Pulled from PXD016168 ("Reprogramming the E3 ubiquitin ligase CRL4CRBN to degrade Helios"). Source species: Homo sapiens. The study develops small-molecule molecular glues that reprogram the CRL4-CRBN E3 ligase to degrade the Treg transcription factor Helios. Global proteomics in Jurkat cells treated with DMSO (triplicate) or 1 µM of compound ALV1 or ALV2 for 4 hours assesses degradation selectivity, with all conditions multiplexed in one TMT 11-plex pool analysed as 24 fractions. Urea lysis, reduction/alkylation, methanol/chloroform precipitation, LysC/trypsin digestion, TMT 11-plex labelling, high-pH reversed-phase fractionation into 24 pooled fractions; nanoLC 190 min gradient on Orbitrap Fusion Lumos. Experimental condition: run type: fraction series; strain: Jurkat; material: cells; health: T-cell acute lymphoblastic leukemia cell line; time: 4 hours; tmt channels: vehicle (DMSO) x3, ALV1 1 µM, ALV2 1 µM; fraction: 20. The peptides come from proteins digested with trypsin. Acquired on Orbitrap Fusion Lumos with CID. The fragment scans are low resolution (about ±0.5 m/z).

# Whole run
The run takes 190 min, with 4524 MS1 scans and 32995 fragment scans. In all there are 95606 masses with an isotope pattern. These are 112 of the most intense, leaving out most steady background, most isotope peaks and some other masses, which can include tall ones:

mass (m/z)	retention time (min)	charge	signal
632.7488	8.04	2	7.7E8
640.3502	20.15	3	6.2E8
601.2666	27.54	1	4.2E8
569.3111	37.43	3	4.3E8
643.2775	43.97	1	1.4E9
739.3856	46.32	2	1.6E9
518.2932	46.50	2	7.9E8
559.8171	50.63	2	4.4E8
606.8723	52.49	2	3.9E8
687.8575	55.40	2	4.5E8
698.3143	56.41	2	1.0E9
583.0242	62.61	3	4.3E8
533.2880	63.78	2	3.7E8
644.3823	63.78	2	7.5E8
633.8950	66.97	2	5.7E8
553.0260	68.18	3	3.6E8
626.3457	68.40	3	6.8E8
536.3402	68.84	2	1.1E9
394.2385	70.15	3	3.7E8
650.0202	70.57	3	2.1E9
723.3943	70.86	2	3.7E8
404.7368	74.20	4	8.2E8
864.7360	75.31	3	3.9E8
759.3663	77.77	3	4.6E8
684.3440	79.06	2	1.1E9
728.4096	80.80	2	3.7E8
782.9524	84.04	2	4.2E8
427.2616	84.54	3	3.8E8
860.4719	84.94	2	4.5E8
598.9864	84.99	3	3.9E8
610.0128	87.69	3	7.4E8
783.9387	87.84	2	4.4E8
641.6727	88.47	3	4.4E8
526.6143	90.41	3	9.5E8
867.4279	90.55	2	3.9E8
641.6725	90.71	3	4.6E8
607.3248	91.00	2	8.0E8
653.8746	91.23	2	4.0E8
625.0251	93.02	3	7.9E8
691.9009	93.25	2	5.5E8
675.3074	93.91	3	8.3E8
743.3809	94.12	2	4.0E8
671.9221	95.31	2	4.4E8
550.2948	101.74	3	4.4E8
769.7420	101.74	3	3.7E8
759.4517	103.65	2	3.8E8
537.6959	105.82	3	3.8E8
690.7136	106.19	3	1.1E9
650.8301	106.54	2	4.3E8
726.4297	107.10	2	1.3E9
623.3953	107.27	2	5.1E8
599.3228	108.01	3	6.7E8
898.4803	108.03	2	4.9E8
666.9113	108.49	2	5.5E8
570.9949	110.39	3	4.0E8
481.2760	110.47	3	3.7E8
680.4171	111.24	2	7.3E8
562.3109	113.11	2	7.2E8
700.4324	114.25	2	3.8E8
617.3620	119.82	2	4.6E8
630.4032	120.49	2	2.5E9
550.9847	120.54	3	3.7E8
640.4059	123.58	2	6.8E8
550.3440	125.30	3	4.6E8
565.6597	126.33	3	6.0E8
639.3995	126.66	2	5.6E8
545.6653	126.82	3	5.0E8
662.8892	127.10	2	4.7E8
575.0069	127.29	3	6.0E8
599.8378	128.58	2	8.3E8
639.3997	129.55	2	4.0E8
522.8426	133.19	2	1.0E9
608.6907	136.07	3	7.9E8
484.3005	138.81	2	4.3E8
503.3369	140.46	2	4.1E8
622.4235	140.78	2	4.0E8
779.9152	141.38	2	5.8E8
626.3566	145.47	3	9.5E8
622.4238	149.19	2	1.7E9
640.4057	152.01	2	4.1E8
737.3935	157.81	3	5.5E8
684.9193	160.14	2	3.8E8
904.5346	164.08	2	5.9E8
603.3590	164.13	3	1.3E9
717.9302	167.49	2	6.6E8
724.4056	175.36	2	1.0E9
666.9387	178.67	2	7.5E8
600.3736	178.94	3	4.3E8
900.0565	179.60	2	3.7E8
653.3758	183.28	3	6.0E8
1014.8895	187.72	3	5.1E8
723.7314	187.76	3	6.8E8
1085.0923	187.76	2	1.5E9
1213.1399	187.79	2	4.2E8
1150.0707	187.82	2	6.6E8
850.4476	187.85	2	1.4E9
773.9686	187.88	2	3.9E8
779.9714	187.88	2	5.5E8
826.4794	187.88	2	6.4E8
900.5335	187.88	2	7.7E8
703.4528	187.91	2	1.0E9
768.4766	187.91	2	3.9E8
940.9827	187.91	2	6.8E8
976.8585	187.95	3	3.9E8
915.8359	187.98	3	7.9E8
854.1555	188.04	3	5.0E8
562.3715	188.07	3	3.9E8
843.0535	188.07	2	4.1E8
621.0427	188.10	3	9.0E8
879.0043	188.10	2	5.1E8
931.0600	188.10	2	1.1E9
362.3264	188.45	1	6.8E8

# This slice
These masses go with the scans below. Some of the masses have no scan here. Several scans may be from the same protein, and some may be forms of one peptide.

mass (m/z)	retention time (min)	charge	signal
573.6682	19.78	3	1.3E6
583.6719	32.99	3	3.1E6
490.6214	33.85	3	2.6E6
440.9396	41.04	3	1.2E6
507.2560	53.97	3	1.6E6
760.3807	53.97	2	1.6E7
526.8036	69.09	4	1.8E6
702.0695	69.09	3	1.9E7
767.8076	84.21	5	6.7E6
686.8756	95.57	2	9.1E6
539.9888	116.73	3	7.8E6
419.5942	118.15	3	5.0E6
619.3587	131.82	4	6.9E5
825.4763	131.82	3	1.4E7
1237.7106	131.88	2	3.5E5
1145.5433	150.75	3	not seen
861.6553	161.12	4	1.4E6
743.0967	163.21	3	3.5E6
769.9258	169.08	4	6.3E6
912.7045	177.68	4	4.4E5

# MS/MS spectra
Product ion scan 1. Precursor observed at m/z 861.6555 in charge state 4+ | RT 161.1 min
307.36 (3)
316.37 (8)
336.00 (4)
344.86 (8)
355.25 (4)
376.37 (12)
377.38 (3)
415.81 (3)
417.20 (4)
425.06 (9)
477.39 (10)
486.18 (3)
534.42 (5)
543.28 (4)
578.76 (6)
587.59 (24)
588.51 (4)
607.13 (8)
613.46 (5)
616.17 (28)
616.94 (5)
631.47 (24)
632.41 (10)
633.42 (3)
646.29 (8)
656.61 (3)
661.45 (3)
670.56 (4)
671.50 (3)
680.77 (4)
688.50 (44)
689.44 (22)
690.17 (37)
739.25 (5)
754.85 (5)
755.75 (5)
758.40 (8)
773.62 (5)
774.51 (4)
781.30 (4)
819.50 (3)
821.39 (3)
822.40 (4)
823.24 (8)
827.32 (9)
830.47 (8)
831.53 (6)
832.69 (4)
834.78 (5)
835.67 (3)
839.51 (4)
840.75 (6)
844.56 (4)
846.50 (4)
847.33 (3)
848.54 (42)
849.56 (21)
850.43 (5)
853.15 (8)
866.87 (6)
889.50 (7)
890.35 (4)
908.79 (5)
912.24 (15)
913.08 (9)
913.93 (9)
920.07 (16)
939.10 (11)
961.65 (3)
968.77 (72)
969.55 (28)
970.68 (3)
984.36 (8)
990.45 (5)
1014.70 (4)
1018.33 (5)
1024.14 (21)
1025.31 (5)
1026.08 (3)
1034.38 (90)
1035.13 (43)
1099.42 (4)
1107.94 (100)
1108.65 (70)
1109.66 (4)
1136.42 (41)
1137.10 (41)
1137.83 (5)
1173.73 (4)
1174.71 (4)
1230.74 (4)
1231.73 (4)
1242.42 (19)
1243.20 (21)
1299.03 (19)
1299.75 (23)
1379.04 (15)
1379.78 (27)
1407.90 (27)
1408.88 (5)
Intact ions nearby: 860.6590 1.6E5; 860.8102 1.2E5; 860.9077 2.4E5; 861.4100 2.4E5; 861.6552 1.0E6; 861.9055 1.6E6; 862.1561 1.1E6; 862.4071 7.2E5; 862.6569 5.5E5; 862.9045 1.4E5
Marked peaks: 376.37 (y1 +K[+229.1629]), 477.39 (y2 +T), 534.42 (y3 +G), 631.47 (y4 +P), 688.50 (y5 +G), 344.86 (y5(2+)), 848.54 (y6 +C[+57.0215]), 425.06 (y6(2+)), 961.65 (y7 +I), 1173.73 (y9 +PD), 587.59 (y9(2+)), 1230.74 (y10 +G), 616.17 (y10(2+)), 1014.70 (y16(2+)), 889.50 (b6), 912.24 (b14(2+)), 968.77 (b15(2+) +I), 1034.38 (b16(2+) +M), 1107.94 (b17(2+) +F), 1136.42 (b18(2+) +G), 1242.42 (b20(2+) +PD), 1299.03 (b21(2+) +I), 1379.04 (b22(2+) +C[+57.0215]), 613.46 (y4-H2O), 670.56 (y5-H2O), 830.47 (y6-H2O), 377.38 (y1 iso1), 632.41 (y4 iso1), 689.44 (y5 iso1), 849.56 (y6 iso1), 890.35 (b6 iso1)
ID: [+229.1629]-SLDQTDMHGDSEYNIMFGPDIC[+57.0215]GPGTK[+229.1629] (secure, 99%)

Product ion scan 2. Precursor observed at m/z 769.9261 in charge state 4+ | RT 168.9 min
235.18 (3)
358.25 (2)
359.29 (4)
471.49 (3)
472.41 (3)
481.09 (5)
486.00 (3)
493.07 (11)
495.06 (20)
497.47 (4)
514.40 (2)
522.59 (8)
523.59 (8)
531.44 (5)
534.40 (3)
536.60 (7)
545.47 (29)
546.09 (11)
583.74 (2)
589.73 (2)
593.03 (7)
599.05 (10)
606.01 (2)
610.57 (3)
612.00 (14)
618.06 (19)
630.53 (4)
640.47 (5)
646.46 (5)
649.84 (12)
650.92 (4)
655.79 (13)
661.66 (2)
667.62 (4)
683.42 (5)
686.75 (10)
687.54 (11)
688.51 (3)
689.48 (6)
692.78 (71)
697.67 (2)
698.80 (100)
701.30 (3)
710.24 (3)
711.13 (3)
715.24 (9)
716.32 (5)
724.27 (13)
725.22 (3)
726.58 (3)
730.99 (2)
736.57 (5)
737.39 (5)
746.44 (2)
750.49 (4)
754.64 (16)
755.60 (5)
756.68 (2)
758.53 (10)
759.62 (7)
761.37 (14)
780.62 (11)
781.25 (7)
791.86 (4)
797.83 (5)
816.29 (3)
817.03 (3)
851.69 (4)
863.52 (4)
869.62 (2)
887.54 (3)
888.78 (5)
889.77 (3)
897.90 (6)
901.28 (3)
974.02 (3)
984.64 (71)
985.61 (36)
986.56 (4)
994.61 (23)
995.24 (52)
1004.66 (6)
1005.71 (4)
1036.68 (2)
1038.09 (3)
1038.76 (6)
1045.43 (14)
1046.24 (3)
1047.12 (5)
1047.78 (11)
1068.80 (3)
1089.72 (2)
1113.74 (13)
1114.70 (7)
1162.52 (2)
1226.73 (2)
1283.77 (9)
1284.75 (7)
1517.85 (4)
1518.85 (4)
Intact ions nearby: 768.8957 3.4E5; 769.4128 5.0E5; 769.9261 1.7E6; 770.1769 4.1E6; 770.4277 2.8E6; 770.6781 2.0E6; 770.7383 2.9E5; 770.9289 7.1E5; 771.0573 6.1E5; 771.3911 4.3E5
Marked peaks: 359.29 (y3 +PSR), 472.41 (y4 +L), 630.53 (y6 +GT), 687.54 (y7 +G), 758.53 (y8 +A), 887.54 (y9 +E), 984.64 (y10 +P), 493.07 (y10(2+)), 1113.74 (y11 +E), 1226.73 (y12 +L), 1283.77 (y13 +G), 711.13 (y14(2+) +H), 1517.85 (y15 +P), 994.61 (y19(2+)), 1045.43 (y20(2+) +T), 497.47 (b3 +[+229.1629]-GPI), 610.57 (b4 +L), 667.62 (b5 +G), 754.64 (b6 +S), 851.69 (b7 +P), 495.06 (b8(2+) +H), 1089.72 (b9 +T), 545.47 (b9(2+)), 724.27 (b12(2+) +PLF), 780.62 (b13(2+) +L), 599.05 (b15(3+) +PH), 618.06 (b16(3+) +G), 655.79 (b17(3+) +L), 698.80 (b18(3+) +E), 736.57 (b6-H2O), 715.24 (b12-H2O(2+)), 692.78 (b18-H2O(3+)), 688.51 (y7 iso1), 755.60 (b6 iso1), 985.61 (y10 iso1), 1114.70 (y11 iso1), 1284.75 (y13 iso1), 1518.85 (y15 iso1)
ID: [+229.1629]-GPILGSPHTPLFLPHGLEPEAGGTLPSR (secure, 99%)

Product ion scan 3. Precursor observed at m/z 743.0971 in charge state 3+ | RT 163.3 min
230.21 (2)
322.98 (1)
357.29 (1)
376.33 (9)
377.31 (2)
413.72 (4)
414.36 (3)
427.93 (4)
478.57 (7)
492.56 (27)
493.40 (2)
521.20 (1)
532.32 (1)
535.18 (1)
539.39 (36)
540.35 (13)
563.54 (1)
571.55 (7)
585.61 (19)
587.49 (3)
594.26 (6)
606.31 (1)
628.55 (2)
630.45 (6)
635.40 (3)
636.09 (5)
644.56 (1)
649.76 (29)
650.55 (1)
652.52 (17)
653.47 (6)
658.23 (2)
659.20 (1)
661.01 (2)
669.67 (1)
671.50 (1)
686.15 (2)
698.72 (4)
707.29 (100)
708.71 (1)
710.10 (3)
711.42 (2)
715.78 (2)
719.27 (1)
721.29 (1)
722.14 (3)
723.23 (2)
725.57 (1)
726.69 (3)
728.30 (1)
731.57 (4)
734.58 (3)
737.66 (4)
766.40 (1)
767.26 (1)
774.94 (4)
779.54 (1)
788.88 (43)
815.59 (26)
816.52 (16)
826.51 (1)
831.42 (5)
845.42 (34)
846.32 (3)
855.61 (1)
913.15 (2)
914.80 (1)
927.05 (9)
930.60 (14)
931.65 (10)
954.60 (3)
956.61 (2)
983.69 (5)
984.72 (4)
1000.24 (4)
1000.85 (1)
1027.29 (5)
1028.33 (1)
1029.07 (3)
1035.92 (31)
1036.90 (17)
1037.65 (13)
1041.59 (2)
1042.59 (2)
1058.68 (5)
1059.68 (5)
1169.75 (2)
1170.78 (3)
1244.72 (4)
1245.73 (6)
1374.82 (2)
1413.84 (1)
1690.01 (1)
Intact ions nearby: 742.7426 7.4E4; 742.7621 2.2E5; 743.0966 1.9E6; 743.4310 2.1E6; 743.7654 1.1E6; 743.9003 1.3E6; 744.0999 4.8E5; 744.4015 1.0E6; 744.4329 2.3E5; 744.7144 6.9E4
Marked peaks: 376.33 (y1 +K[+229.1629]), 539.39 (y2 +Y), 652.52 (y3 +I), 815.59 (y4 +Y), 930.60 (y5 +D), 1058.68 (y6 +Q), 1244.72 (y7 +W), 587.49 (b1 +[+229.1629]-K[+229.1629]), 427.93 (b4(2+) +GPL), 983.69 (b5 +E), 492.56 (b5(2+)), 1169.75 (b6 +W), 585.61 (b6(2+)), 649.76 (b7(2+) +Q), 707.29 (b8(2+) +D), 788.88 (b9(2+) +Y), 845.42 (b10(2+) +I), 635.40 (y3-NH3), 377.31 (y1 iso1), 540.35 (y2 iso1), 653.47 (y3 iso1), 816.52 (y4 iso1), 931.65 (y5 iso1), 984.72 (b5 iso1)
ID: [+229.1629]-K[+229.1629]GPLEWQDYIYK[+229.1629] (secure, 99%)

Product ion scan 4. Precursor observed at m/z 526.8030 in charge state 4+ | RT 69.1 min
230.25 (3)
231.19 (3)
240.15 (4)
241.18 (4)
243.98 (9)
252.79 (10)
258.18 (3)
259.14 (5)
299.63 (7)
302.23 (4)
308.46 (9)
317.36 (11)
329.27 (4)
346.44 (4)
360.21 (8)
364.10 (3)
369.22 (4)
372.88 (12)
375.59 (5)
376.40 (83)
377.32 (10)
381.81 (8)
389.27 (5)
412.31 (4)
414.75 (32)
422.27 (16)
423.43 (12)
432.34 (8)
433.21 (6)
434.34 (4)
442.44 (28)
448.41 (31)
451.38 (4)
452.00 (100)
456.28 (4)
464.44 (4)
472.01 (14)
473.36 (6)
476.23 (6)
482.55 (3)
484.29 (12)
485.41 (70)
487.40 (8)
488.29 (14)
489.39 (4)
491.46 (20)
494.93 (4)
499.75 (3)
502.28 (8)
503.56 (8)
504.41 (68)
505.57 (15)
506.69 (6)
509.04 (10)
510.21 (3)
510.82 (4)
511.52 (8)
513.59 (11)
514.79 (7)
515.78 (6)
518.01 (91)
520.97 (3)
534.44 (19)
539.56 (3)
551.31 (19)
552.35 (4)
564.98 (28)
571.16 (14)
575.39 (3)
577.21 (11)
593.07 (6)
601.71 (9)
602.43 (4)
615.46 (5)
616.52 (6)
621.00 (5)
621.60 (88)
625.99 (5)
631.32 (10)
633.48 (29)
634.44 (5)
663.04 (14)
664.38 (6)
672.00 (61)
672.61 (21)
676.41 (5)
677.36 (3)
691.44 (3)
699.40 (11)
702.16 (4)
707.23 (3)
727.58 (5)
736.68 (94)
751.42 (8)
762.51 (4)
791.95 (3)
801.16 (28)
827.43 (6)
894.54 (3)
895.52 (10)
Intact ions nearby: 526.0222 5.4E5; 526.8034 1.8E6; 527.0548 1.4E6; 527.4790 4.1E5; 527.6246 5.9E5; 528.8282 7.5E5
Marked peaks: 376.40 (y1 +K[+229.1629]), 504.41 (y2 +Q), 252.79 (y2(2+)), 633.48 (y3 +E), 317.36 (y3(2+)), 762.51 (y4 +E), 448.41 (b2 +[+229.1629]-MS), 452.00 (b4(2+) +PK[+229.1629]), 564.98 (b6(2+) +PE), 621.60 (b7(2+) +L), 672.00 (b8(2+) +T), 736.68 (b9(2+) +E), 801.16 (b10(2+) +E), 663.04 (b8-H2O(2+)), 377.32 (y1 iso1), 505.57 (y2 iso1), 634.44 (y3 iso1)
ID: [+229.1629]-MSPK[+229.1629]PELTEEQK[+229.1629] (secure, 99%)

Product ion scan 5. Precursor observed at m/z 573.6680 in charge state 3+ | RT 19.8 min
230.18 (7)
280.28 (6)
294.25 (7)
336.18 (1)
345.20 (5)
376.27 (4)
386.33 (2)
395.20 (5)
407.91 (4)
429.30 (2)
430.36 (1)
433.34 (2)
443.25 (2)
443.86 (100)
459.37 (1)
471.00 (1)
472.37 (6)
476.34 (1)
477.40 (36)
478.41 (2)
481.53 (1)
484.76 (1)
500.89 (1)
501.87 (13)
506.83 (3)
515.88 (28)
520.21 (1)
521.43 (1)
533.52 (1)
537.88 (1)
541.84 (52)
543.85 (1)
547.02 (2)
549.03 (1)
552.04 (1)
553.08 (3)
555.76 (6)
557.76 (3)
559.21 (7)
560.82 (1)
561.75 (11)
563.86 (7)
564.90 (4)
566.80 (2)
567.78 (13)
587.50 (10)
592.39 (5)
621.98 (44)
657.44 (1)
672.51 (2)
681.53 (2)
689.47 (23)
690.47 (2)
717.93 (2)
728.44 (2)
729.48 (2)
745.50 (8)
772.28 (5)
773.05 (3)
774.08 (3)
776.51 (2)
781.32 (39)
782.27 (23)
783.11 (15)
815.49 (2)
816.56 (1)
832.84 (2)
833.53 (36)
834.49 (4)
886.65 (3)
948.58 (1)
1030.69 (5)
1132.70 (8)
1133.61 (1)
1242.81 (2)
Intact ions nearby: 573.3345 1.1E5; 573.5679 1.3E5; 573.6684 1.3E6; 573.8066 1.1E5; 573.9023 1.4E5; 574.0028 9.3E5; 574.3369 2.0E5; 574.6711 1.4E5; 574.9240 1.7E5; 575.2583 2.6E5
Marked peaks: 376.27 (y1 +K[+229.1629]), 477.40 (y2 +T), 592.39 (y3 +D), 689.47 (y4 +P), 345.20 (y4(2+)), 776.51 (y5 +S), 833.53 (y6 +G), 948.58 (y7 +D), 1132.70 (y9 +PS), 566.80 (y9(2+)), 587.50 (b1 +[+229.1629]-K[+229.1629]), 294.25 (b1(2+)), 386.33 (b3(2+) +PS), 886.65 (b4 +D), 443.86 (b4(2+)), 472.37 (b5(2+) +G), 1030.69 (b6 +S), 515.88 (b6(2+)), 621.98 (b8(2+) +PD), 506.83 (b6-H2O(2+)), 567.78 (precursor-H2O(3+)), 478.41 (y2 iso1), 690.47 (y4 iso1), 834.49 (y6 iso1), 1133.61 (y9 iso1)
ID: [+229.1629]-K[+229.1629]PSDGSPDTK[+229.1629] (secure, 99%)

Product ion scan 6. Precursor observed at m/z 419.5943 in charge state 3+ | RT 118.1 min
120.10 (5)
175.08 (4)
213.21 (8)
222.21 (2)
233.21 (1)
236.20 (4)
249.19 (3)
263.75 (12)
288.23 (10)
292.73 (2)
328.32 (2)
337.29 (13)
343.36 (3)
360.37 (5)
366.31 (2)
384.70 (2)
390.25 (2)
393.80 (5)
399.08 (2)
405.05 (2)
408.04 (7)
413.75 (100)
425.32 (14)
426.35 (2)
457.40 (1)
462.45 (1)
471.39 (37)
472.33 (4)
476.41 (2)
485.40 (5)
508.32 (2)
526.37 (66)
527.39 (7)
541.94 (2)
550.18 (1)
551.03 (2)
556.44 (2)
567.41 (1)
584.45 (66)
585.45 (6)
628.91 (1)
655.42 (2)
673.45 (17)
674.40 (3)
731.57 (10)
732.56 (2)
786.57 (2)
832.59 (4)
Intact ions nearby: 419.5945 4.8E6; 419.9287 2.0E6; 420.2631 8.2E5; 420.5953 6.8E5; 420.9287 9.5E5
Marked peaks: 175.08 (y1 +R), 288.23 (y2 +L), 425.32 (y3 +H), 213.21 (y3(2+)), 526.37 (y4 +T), 263.75 (y4(2+)), 673.45 (y5 +F), 337.29 (y5(2+)), 393.80 (y6(2+) +L), 343.36 (b1 +[+229.1629]-L), 471.39 (b2 +Q), 584.45 (b3 +L), 731.57 (b4 +F), 366.31 (b4(2+)), 832.59 (b5 +T), 485.40 (b6(2+) +H), 541.94 (b7(2+) +L), 328.32 (y5-H2O(2+)), 476.41 (b6-H2O(2+)), 413.75 (precursor-H2O(3+)), 120.10 (imm. F), 426.35 (y3 iso1), 472.33 (b2 iso1), 527.39 (y4 iso1), 585.45 (b3 iso1), 674.40 (y5 iso1), 732.56 (b4 iso1)
ID: [+229.1629]-LQLFTHLR (secure, 99%)

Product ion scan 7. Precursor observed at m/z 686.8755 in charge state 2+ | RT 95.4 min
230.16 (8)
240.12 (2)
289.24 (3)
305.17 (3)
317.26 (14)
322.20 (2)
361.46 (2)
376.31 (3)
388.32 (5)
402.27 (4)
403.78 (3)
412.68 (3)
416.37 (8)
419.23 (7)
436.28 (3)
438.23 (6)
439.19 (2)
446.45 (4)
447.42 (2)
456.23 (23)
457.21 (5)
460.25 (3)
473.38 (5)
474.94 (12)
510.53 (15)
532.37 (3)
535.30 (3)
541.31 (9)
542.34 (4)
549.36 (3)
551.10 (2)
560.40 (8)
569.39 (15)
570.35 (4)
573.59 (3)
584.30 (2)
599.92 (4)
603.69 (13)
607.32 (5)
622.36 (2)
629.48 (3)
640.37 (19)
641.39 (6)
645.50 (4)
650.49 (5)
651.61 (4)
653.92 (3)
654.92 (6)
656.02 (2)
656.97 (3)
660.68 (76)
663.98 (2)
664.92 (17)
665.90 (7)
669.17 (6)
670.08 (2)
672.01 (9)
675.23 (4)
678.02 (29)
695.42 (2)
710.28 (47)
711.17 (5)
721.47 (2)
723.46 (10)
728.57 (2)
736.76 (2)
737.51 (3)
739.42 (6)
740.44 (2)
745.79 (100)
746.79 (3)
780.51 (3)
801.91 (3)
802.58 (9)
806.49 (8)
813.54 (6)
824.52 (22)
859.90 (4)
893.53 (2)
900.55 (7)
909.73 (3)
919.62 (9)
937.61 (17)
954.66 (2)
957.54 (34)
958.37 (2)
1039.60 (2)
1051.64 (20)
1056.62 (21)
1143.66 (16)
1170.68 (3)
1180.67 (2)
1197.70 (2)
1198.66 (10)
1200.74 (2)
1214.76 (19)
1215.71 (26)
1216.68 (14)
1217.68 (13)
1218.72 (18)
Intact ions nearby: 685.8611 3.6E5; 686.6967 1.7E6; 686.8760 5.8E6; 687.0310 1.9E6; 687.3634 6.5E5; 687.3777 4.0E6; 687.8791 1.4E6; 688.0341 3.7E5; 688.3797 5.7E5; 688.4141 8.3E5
Marked peaks: 322.20 (y2 +FR), 436.28 (y3 +N), 549.36 (y4 +I), 650.49 (y5 +T), 813.54 (y6 +Y), 900.55 (y7 +S), 957.54 (y8 +G), 1056.62 (y9 +V), 317.26 (b1 +[+229.1629]-S), 416.37 (b2 +V), 473.38 (b3 +G), 560.40 (b4 +S), 723.46 (b5 +Y), 824.52 (b6 +T), 937.61 (b7 +I), 1051.64 (b8 +N), 1198.66 (b9 +F), 419.23 (y3-NH3), 1039.60 (y9-NH3), 806.49 (b6-H2O), 919.62 (b7-H2O), 1180.67 (b9-H2O), 289.24 (a1), 388.32 (a2), 1170.68 (a9), 678.02 (precursor-H2O(2+)), 958.37 (y8 iso1)
ID: [+229.1629]-SVGSYTINFR (secure, 99%)

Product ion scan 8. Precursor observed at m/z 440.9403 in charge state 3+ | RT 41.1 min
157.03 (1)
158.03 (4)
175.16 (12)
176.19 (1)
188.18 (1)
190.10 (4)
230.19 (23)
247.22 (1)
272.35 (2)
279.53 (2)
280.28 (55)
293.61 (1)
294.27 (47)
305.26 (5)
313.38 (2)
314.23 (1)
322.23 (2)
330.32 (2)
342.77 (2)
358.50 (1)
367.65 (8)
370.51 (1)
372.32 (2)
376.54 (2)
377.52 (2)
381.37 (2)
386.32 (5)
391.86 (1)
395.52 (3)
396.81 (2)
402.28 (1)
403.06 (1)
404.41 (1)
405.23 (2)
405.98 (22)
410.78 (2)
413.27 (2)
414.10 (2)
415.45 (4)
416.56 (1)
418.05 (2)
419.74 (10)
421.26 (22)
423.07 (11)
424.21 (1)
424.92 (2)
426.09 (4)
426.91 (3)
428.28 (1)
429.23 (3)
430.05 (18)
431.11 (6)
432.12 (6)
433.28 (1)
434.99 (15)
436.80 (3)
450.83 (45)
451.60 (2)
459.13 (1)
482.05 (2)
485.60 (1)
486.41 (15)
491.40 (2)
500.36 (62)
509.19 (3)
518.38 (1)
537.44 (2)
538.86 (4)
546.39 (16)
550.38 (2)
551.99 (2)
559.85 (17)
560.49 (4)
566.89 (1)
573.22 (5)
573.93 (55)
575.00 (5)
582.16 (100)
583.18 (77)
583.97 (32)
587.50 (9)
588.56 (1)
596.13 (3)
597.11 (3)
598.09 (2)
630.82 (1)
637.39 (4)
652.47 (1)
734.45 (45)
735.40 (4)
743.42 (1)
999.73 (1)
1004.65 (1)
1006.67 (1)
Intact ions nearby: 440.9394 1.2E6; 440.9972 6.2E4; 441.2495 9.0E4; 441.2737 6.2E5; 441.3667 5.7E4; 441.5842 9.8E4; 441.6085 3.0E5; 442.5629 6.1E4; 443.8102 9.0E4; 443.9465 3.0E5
Marked peaks: 175.16 (y1 +R), 421.26 (y3 +VF), 637.39 (y5 +SE), 734.45 (y6 +P), 367.65 (y6(2+)), 587.50 (b1 +[+229.1629]-K[+229.1629]), 294.27 (b1(2+)), 342.77 (b2(2+) +P), 386.32 (b3(2+) +S), 450.83 (b4(2+) +E), 500.36 (b5(2+) +V), 573.93 (b6(2+) +F), 305.26 (y2-NH3), 434.99 (precursor-H2O(3+)), 588.56 (b1 iso1), 735.40 (y6 iso1)
ID: [+229.1629]-K[+229.1629]PSEVFR (secure, 99%)

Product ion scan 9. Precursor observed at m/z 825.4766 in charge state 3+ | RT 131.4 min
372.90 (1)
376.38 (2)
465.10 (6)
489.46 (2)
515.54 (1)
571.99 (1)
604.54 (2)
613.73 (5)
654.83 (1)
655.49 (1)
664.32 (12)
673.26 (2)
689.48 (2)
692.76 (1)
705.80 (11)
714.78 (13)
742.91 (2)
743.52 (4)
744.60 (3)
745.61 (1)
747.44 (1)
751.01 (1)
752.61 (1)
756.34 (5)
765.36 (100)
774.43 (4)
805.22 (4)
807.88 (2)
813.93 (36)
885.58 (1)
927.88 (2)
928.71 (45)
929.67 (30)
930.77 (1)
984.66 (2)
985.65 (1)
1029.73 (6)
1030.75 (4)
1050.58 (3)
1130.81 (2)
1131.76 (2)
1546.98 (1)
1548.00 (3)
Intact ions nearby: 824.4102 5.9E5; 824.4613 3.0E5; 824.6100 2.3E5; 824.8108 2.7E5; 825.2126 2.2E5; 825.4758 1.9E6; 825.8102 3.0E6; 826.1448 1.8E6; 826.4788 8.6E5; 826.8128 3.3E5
Marked peaks: 376.38 (y1 +K[+229.1629]), 489.46 (y2 +I), 928.71 (y7), 465.10 (y7(2+)), 1029.73 (y8 +T), 1130.81 (y9 +T), 689.48 (b5), 885.58 (b7 +PV), 984.66 (b8 +V), 1546.98 (b14), 664.32 (b12-H2O(2+)), 714.78 (b13-H2O(2+)), 765.36 (b14-H2O(2+)), 813.93 (b15-H2O(2+)), 929.67 (y7 iso1), 985.65 (b8 iso1), 1030.75 (y8 iso1), 1131.76 (y9 iso1)
ID: [+229.1629]-TSSLAPVVGTTTTTPSPSAIK[+229.1629] (secure, 99%)

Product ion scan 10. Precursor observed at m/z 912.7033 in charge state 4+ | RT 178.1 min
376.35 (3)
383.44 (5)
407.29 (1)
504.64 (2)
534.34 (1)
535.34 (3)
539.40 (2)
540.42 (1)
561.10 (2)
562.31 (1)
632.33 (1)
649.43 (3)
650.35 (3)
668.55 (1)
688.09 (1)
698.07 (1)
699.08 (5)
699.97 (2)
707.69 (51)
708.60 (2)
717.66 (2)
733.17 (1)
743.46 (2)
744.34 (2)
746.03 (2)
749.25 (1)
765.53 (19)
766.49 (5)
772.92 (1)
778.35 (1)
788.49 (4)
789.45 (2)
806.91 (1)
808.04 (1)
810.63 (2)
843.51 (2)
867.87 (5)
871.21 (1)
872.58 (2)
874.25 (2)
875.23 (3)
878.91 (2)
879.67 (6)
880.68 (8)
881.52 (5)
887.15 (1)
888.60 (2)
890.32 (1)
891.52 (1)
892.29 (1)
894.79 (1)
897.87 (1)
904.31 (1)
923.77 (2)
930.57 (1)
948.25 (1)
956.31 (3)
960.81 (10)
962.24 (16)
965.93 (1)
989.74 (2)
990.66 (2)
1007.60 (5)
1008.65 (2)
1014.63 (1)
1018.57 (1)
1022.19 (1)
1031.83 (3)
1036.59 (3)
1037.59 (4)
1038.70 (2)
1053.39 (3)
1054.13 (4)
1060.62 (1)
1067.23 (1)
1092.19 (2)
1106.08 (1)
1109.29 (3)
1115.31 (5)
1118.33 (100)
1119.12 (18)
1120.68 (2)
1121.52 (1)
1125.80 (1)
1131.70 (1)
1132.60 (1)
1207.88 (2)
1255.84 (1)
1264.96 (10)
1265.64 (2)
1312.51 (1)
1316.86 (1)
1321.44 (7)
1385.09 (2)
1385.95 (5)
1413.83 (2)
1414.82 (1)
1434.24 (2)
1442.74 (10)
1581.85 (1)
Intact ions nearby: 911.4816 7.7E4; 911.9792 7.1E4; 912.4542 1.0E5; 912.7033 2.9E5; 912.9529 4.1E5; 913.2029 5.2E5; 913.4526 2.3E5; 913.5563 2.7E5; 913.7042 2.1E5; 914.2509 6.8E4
Marked peaks: 376.35 (y1 +K[+229.1629]), 539.40 (y2 +Y), 765.53 (y4 +PE), 383.44 (y4(2+)), 879.67 (y5 +N), 1007.60 (y6 +Q), 1120.68 (y7 +I), 1413.83 (y10 +PPV), 707.69 (y10(2+)), 960.81 (b12(2+)), 1118.33 (b14(2+) +WE), 1264.96 (b17(2+) +PPV), 1321.44 (b18(2+) +I), 990.66 (y6-NH3), 766.49 (y4 iso1), 1008.65 (y6 iso1), 1121.52 (y7 iso1), 1414.82 (y10 iso1)
ID: [+229.1629]-K[+229.1629]PEDWDEEMDGEWEPPVIQNPEYK[+229.1629] (secure, 99%)

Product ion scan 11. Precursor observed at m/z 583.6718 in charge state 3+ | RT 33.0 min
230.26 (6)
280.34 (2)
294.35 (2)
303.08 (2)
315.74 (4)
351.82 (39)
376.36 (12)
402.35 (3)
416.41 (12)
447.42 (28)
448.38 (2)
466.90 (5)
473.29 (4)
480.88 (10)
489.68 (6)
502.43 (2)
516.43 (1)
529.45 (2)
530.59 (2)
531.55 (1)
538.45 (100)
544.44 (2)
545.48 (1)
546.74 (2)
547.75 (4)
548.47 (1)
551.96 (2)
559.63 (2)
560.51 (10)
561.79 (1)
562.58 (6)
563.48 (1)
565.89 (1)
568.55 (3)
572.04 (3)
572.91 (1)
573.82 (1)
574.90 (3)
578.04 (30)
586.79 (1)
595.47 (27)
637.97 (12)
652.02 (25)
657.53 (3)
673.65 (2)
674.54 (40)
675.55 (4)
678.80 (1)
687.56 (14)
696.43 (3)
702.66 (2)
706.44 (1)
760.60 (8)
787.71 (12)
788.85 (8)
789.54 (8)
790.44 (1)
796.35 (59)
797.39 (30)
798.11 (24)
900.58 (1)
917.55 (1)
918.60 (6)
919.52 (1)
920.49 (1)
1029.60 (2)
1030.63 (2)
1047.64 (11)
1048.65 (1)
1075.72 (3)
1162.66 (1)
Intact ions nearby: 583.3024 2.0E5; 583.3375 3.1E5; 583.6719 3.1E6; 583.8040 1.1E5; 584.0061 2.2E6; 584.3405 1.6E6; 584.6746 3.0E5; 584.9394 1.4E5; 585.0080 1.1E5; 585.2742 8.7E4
Marked peaks: 376.36 (y1 +K[+229.1629]), 447.42 (y2 +A), 560.51 (y3 +L), 789.54 (y5 +DN), 918.60 (y6 +E), 1047.64 (y7 +E), 1162.66 (y8 +D), 294.35 (b1(2+) +[+229.1629]-K[+229.1629]), 351.82 (b2(2+) +D), 416.41 (b3(2+) +E), 480.88 (b4(2+) +E), 1075.72 (b5 +D), 538.45 (b5(2+)), 595.47 (b6(2+) +N), 652.02 (b7(2+) +L), 687.56 (b8(2+) +A), 657.53 (y4-NH3), 529.45 (b5-H2O(2+)), 674.54 (y4 or a2), 578.04 (precursor-H2O(3+)), 448.38 (y2 iso1), 790.44 (y5 iso1), 919.52 (y6 iso1), 1048.65 (y7 iso1)
ID: [+229.1629]-K[+229.1629]DEEDNLAK[+229.1629] (secure, 99%)

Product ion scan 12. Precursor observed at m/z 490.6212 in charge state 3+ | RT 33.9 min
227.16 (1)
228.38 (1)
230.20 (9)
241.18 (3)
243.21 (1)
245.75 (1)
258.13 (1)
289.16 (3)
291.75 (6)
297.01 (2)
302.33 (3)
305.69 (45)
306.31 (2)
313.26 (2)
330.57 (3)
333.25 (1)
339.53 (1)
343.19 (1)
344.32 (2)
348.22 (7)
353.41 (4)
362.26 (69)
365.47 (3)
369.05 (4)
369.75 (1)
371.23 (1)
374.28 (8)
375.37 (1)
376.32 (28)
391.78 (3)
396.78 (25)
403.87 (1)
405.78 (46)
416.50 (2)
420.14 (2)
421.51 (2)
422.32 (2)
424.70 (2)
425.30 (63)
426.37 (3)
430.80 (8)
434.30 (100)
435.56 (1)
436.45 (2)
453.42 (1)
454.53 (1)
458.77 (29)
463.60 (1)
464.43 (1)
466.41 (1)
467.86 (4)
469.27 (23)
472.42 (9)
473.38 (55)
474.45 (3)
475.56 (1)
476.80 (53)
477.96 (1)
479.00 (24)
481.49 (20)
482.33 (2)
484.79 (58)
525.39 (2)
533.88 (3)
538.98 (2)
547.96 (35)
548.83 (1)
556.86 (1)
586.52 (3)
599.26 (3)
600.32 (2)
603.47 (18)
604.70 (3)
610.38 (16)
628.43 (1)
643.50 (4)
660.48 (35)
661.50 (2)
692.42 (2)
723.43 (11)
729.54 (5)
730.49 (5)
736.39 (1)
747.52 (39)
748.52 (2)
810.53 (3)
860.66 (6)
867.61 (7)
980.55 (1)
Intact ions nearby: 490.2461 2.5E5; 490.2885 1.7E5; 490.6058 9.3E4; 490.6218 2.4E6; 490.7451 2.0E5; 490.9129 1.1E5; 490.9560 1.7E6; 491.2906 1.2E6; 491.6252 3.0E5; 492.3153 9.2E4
Marked peaks: 376.32 (y1 +K[+229.1629]), 603.47 (y3 +LN), 302.33 (y3(2+)), 660.48 (y4 +G), 747.52 (y5 +S), 374.28 (y5(2+)), 860.66 (y6 +L), 430.80 (y6(2+)), 241.18 (b2(2+) +[+229.1629]-NH), 610.38 (b3 +E), 305.69 (b3(2+)), 723.43 (b4 +L), 362.26 (b4(2+)), 810.53 (b5 +S), 405.78 (b5(2+)), 867.61 (b6 +G), 434.30 (b6(2+)), 547.96 (b8(2+) +LN), 472.42 (y2-H2O), 473.38 (y2-NH3), 586.52 (y3-NH3), 643.50 (y4-NH3), 729.54 (y5-H2O), 730.49 (y5-NH3), 396.78 (b5-H2O(2+)), 425.30 (b6-H2O(2+)), 484.79 (precursor-H2O(3+)), 474.45 (y2-NH3 iso1), 661.50 (y4 iso1), 748.52 (y5 iso1)
ID: [+229.1629]-NHELSGLNK[+229.1629] (secure, 99%)

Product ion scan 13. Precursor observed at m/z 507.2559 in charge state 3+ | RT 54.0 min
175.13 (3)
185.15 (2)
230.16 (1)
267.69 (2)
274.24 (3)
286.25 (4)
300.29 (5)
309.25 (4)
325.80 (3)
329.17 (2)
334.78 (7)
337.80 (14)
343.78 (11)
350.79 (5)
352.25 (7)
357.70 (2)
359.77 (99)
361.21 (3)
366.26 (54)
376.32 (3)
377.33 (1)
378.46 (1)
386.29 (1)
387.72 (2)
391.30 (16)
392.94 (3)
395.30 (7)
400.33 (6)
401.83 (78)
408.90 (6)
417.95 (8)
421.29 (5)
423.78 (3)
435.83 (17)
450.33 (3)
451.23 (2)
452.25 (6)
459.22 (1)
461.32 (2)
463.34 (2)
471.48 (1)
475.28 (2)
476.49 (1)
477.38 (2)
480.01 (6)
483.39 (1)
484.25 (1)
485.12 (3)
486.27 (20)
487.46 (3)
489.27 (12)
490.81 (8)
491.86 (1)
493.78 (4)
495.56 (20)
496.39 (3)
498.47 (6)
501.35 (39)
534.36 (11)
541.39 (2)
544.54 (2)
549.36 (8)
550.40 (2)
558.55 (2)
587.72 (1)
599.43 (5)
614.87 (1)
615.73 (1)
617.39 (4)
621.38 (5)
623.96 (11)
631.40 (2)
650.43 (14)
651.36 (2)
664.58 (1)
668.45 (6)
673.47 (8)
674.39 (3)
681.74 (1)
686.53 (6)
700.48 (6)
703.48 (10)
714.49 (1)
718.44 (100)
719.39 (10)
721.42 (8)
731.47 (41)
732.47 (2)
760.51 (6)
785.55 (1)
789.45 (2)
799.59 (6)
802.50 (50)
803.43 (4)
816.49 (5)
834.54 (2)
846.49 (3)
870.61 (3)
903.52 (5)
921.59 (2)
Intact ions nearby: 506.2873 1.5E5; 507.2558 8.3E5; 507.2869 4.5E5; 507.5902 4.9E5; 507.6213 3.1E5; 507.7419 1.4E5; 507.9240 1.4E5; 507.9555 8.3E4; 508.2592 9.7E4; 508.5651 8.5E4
Marked peaks: 175.13 (y1 +R), 534.36 (y4 +PFD), 621.38 (y5 +S), 718.44 (y6 +P), 359.77 (y6(2+)), 789.45 (y7 +A), 395.30 (y7(2+)), 846.49 (y8 +G), 423.78 (y8(2+)), 903.52 (y9 +G), 361.21 (b1 +[+229.1629]-M), 489.27 (b2 +Q), 617.39 (b3 +Q), 337.80 (b4(2+) +G), 731.47 (b5 +G), 366.26 (b5(2+)), 802.50 (b6 +A), 401.83 (b6(2+)), 450.33 (b7(2+) +P), 493.78 (b8(2+) +S), 673.47 (b11(2+) +PFD), 599.43 (b3-H2O), 461.32 (a2), 703.48 (a5), 501.35 (precursor-H2O(3+)), 719.39 (y6 iso1), 732.47 (b5 iso1), 803.43 (b6 iso1)
ID: [+229.1629]-MQQGGAPSPFDR (secure, 99%)

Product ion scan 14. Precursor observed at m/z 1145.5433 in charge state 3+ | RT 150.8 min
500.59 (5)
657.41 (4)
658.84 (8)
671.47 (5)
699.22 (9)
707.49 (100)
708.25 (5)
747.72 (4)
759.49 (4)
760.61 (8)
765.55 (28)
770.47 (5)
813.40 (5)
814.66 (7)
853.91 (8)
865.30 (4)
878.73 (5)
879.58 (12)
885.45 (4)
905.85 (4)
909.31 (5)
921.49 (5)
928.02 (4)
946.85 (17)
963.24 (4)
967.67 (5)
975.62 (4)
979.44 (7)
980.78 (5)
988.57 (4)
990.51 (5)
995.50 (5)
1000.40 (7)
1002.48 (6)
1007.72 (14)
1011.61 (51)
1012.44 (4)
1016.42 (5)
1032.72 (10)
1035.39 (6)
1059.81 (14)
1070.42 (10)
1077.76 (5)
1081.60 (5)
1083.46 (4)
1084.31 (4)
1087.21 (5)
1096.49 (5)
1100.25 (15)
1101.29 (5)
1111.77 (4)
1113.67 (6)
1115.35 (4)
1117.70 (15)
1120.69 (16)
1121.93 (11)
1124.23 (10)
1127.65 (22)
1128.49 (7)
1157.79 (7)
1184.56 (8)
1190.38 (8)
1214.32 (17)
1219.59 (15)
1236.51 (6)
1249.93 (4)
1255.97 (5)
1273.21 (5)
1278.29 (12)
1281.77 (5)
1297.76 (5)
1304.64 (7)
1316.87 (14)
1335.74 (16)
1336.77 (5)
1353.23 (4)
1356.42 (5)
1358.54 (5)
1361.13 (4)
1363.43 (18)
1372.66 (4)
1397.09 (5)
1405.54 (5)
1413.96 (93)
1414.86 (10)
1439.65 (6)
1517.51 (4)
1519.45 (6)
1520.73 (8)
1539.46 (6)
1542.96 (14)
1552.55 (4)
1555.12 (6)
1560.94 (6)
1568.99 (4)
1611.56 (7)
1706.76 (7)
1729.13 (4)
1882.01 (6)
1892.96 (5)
Compared with scan 10, the neutral mass is about 213.18 Da lighter. Shared peaks include scan 10's y4, y5, y6, y7, y10 and y10(2+). Moved by the same mass, divided by the ion's charge: that scan's b12(2+) to 853.91, b14(2+) to 1011.61.
Marked peaks: 765.55 (y4), 879.58 (y5 +N), 1007.72 (y6 +Q), 1120.69 (y7 +I), 1316.87 (y9 +PV), 1413.96 (y10 +P), 707.49 (y10(2+)), 1542.96 (y11 +E), 1729.13 (y12 +W), 1539.46 (y23(2+)), 1520.73 (b10), 1706.76 (b12 +GE), 853.91 (b12(2+)), 1892.96 (b13 +W), 946.85 (b13(2+)), 1011.61 (b14(2+) +E), 1059.81 (b15(2+) +P), 1335.74 (b20(2+)), 1414.86 (y10 iso1)
ID: K[+229.1629]PEDWDEEM[+15.9949]DGEWEPPVIQNPEYK[+229.1629] (favoured, 65%) / [+229.1629]-KPEDWDEEM[+15.9949]DGEWEPPVIQNPEYK[+229.1629] (outside chance, 30%)
The fragments leave the site open.

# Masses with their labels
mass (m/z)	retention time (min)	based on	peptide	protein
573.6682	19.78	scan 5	[+229.1629]-K[+229.1629]PSDGSPDTK[+229.1629]	PRCC
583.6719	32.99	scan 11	[+229.1629]-K[+229.1629]DEEDNLAK[+229.1629]	JADE1
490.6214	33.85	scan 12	[+229.1629]-NHELSGLNK[+229.1629]	ZC3HAV1
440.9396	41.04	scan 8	[+229.1629]-K[+229.1629]PSEVFR	JADE1 (or a close relative)
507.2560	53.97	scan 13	[+229.1629]-MQQGGAPSPFDR	PFKP
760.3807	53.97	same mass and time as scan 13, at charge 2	[+229.1629]-MQQGGAPSPFDR	PFKP
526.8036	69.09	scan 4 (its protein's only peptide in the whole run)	[+229.1629]-MSPK[+229.1629]PELTEEQK[+229.1629]	CETN2 (rests on one peptide)
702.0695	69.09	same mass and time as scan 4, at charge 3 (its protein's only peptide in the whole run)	[+229.1629]-MSPK[+229.1629]PELTEEQK[+229.1629]	CETN2 (rests on one peptide)
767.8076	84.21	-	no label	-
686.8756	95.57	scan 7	[+229.1629]-SVGSYTINFR	ZC3HAV1
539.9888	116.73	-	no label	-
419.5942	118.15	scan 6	[+229.1629]-LQLFTHLR	JADE1
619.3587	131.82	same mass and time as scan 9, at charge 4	[+229.1629]-TSSLAPVVGTTTTTPSPSAIK[+229.1629]	PRCC
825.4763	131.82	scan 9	[+229.1629]-TSSLAPVVGTTTTTPSPSAIK[+229.1629]	PRCC
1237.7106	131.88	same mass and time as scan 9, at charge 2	[+229.1629]-TSSLAPVVGTTTTTPSPSAIK[+229.1629]	PRCC
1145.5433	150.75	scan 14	K[+229.1629]PEDWDEEM[+15.9949]DGEWEPPVIQNPEYK[+229.1629] (site uncertain)	CALR
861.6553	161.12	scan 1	[+229.1629]-SLDQTDMHGDSEYNIMFGPDIC[+57.0215]GPGTK[+229.1629]	CALR
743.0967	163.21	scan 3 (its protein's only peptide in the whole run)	[+229.1629]-K[+229.1629]GPLEWQDYIYK[+229.1629]	GEMIN6 (rests on one peptide)
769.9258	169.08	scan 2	[+229.1629]-GPILGSPHTPLFLPHGLEPEAGGTLPSR	HDAC7
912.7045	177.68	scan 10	[+229.1629]-K[+229.1629]PEDWDEEMDGEWEPPVIQNPEYK[+229.1629]	CALR

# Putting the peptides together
- Scans 1, 10 and 14: 2 peptides of Calreticulin (CALR, P27797). These scans cover residues 116-142 and 249-272 of its 417 residues.
- Scans 5 and 9: 2 peptides of Proline-rich protein PRCC (PRCC, Q92733). These scans cover residues 207-216 and 226-246 of its 491 residues.
- Scans 6, 8 and 11: 3 peptides of Protein Jade-1 (JADE1, Q6IE81). These scans cover residues 43-49, 471-479 and 489-496 of its 842 residues. 1 of the peptides could also come from a close relative.
- Scans 7 and 12: 2 peptides of Zinc finger CCCH-type antiviral protein 1 (ZC3HAV1, Q7Z2W4). These scans cover residues 123-131 and 568-577 of its 902 residues.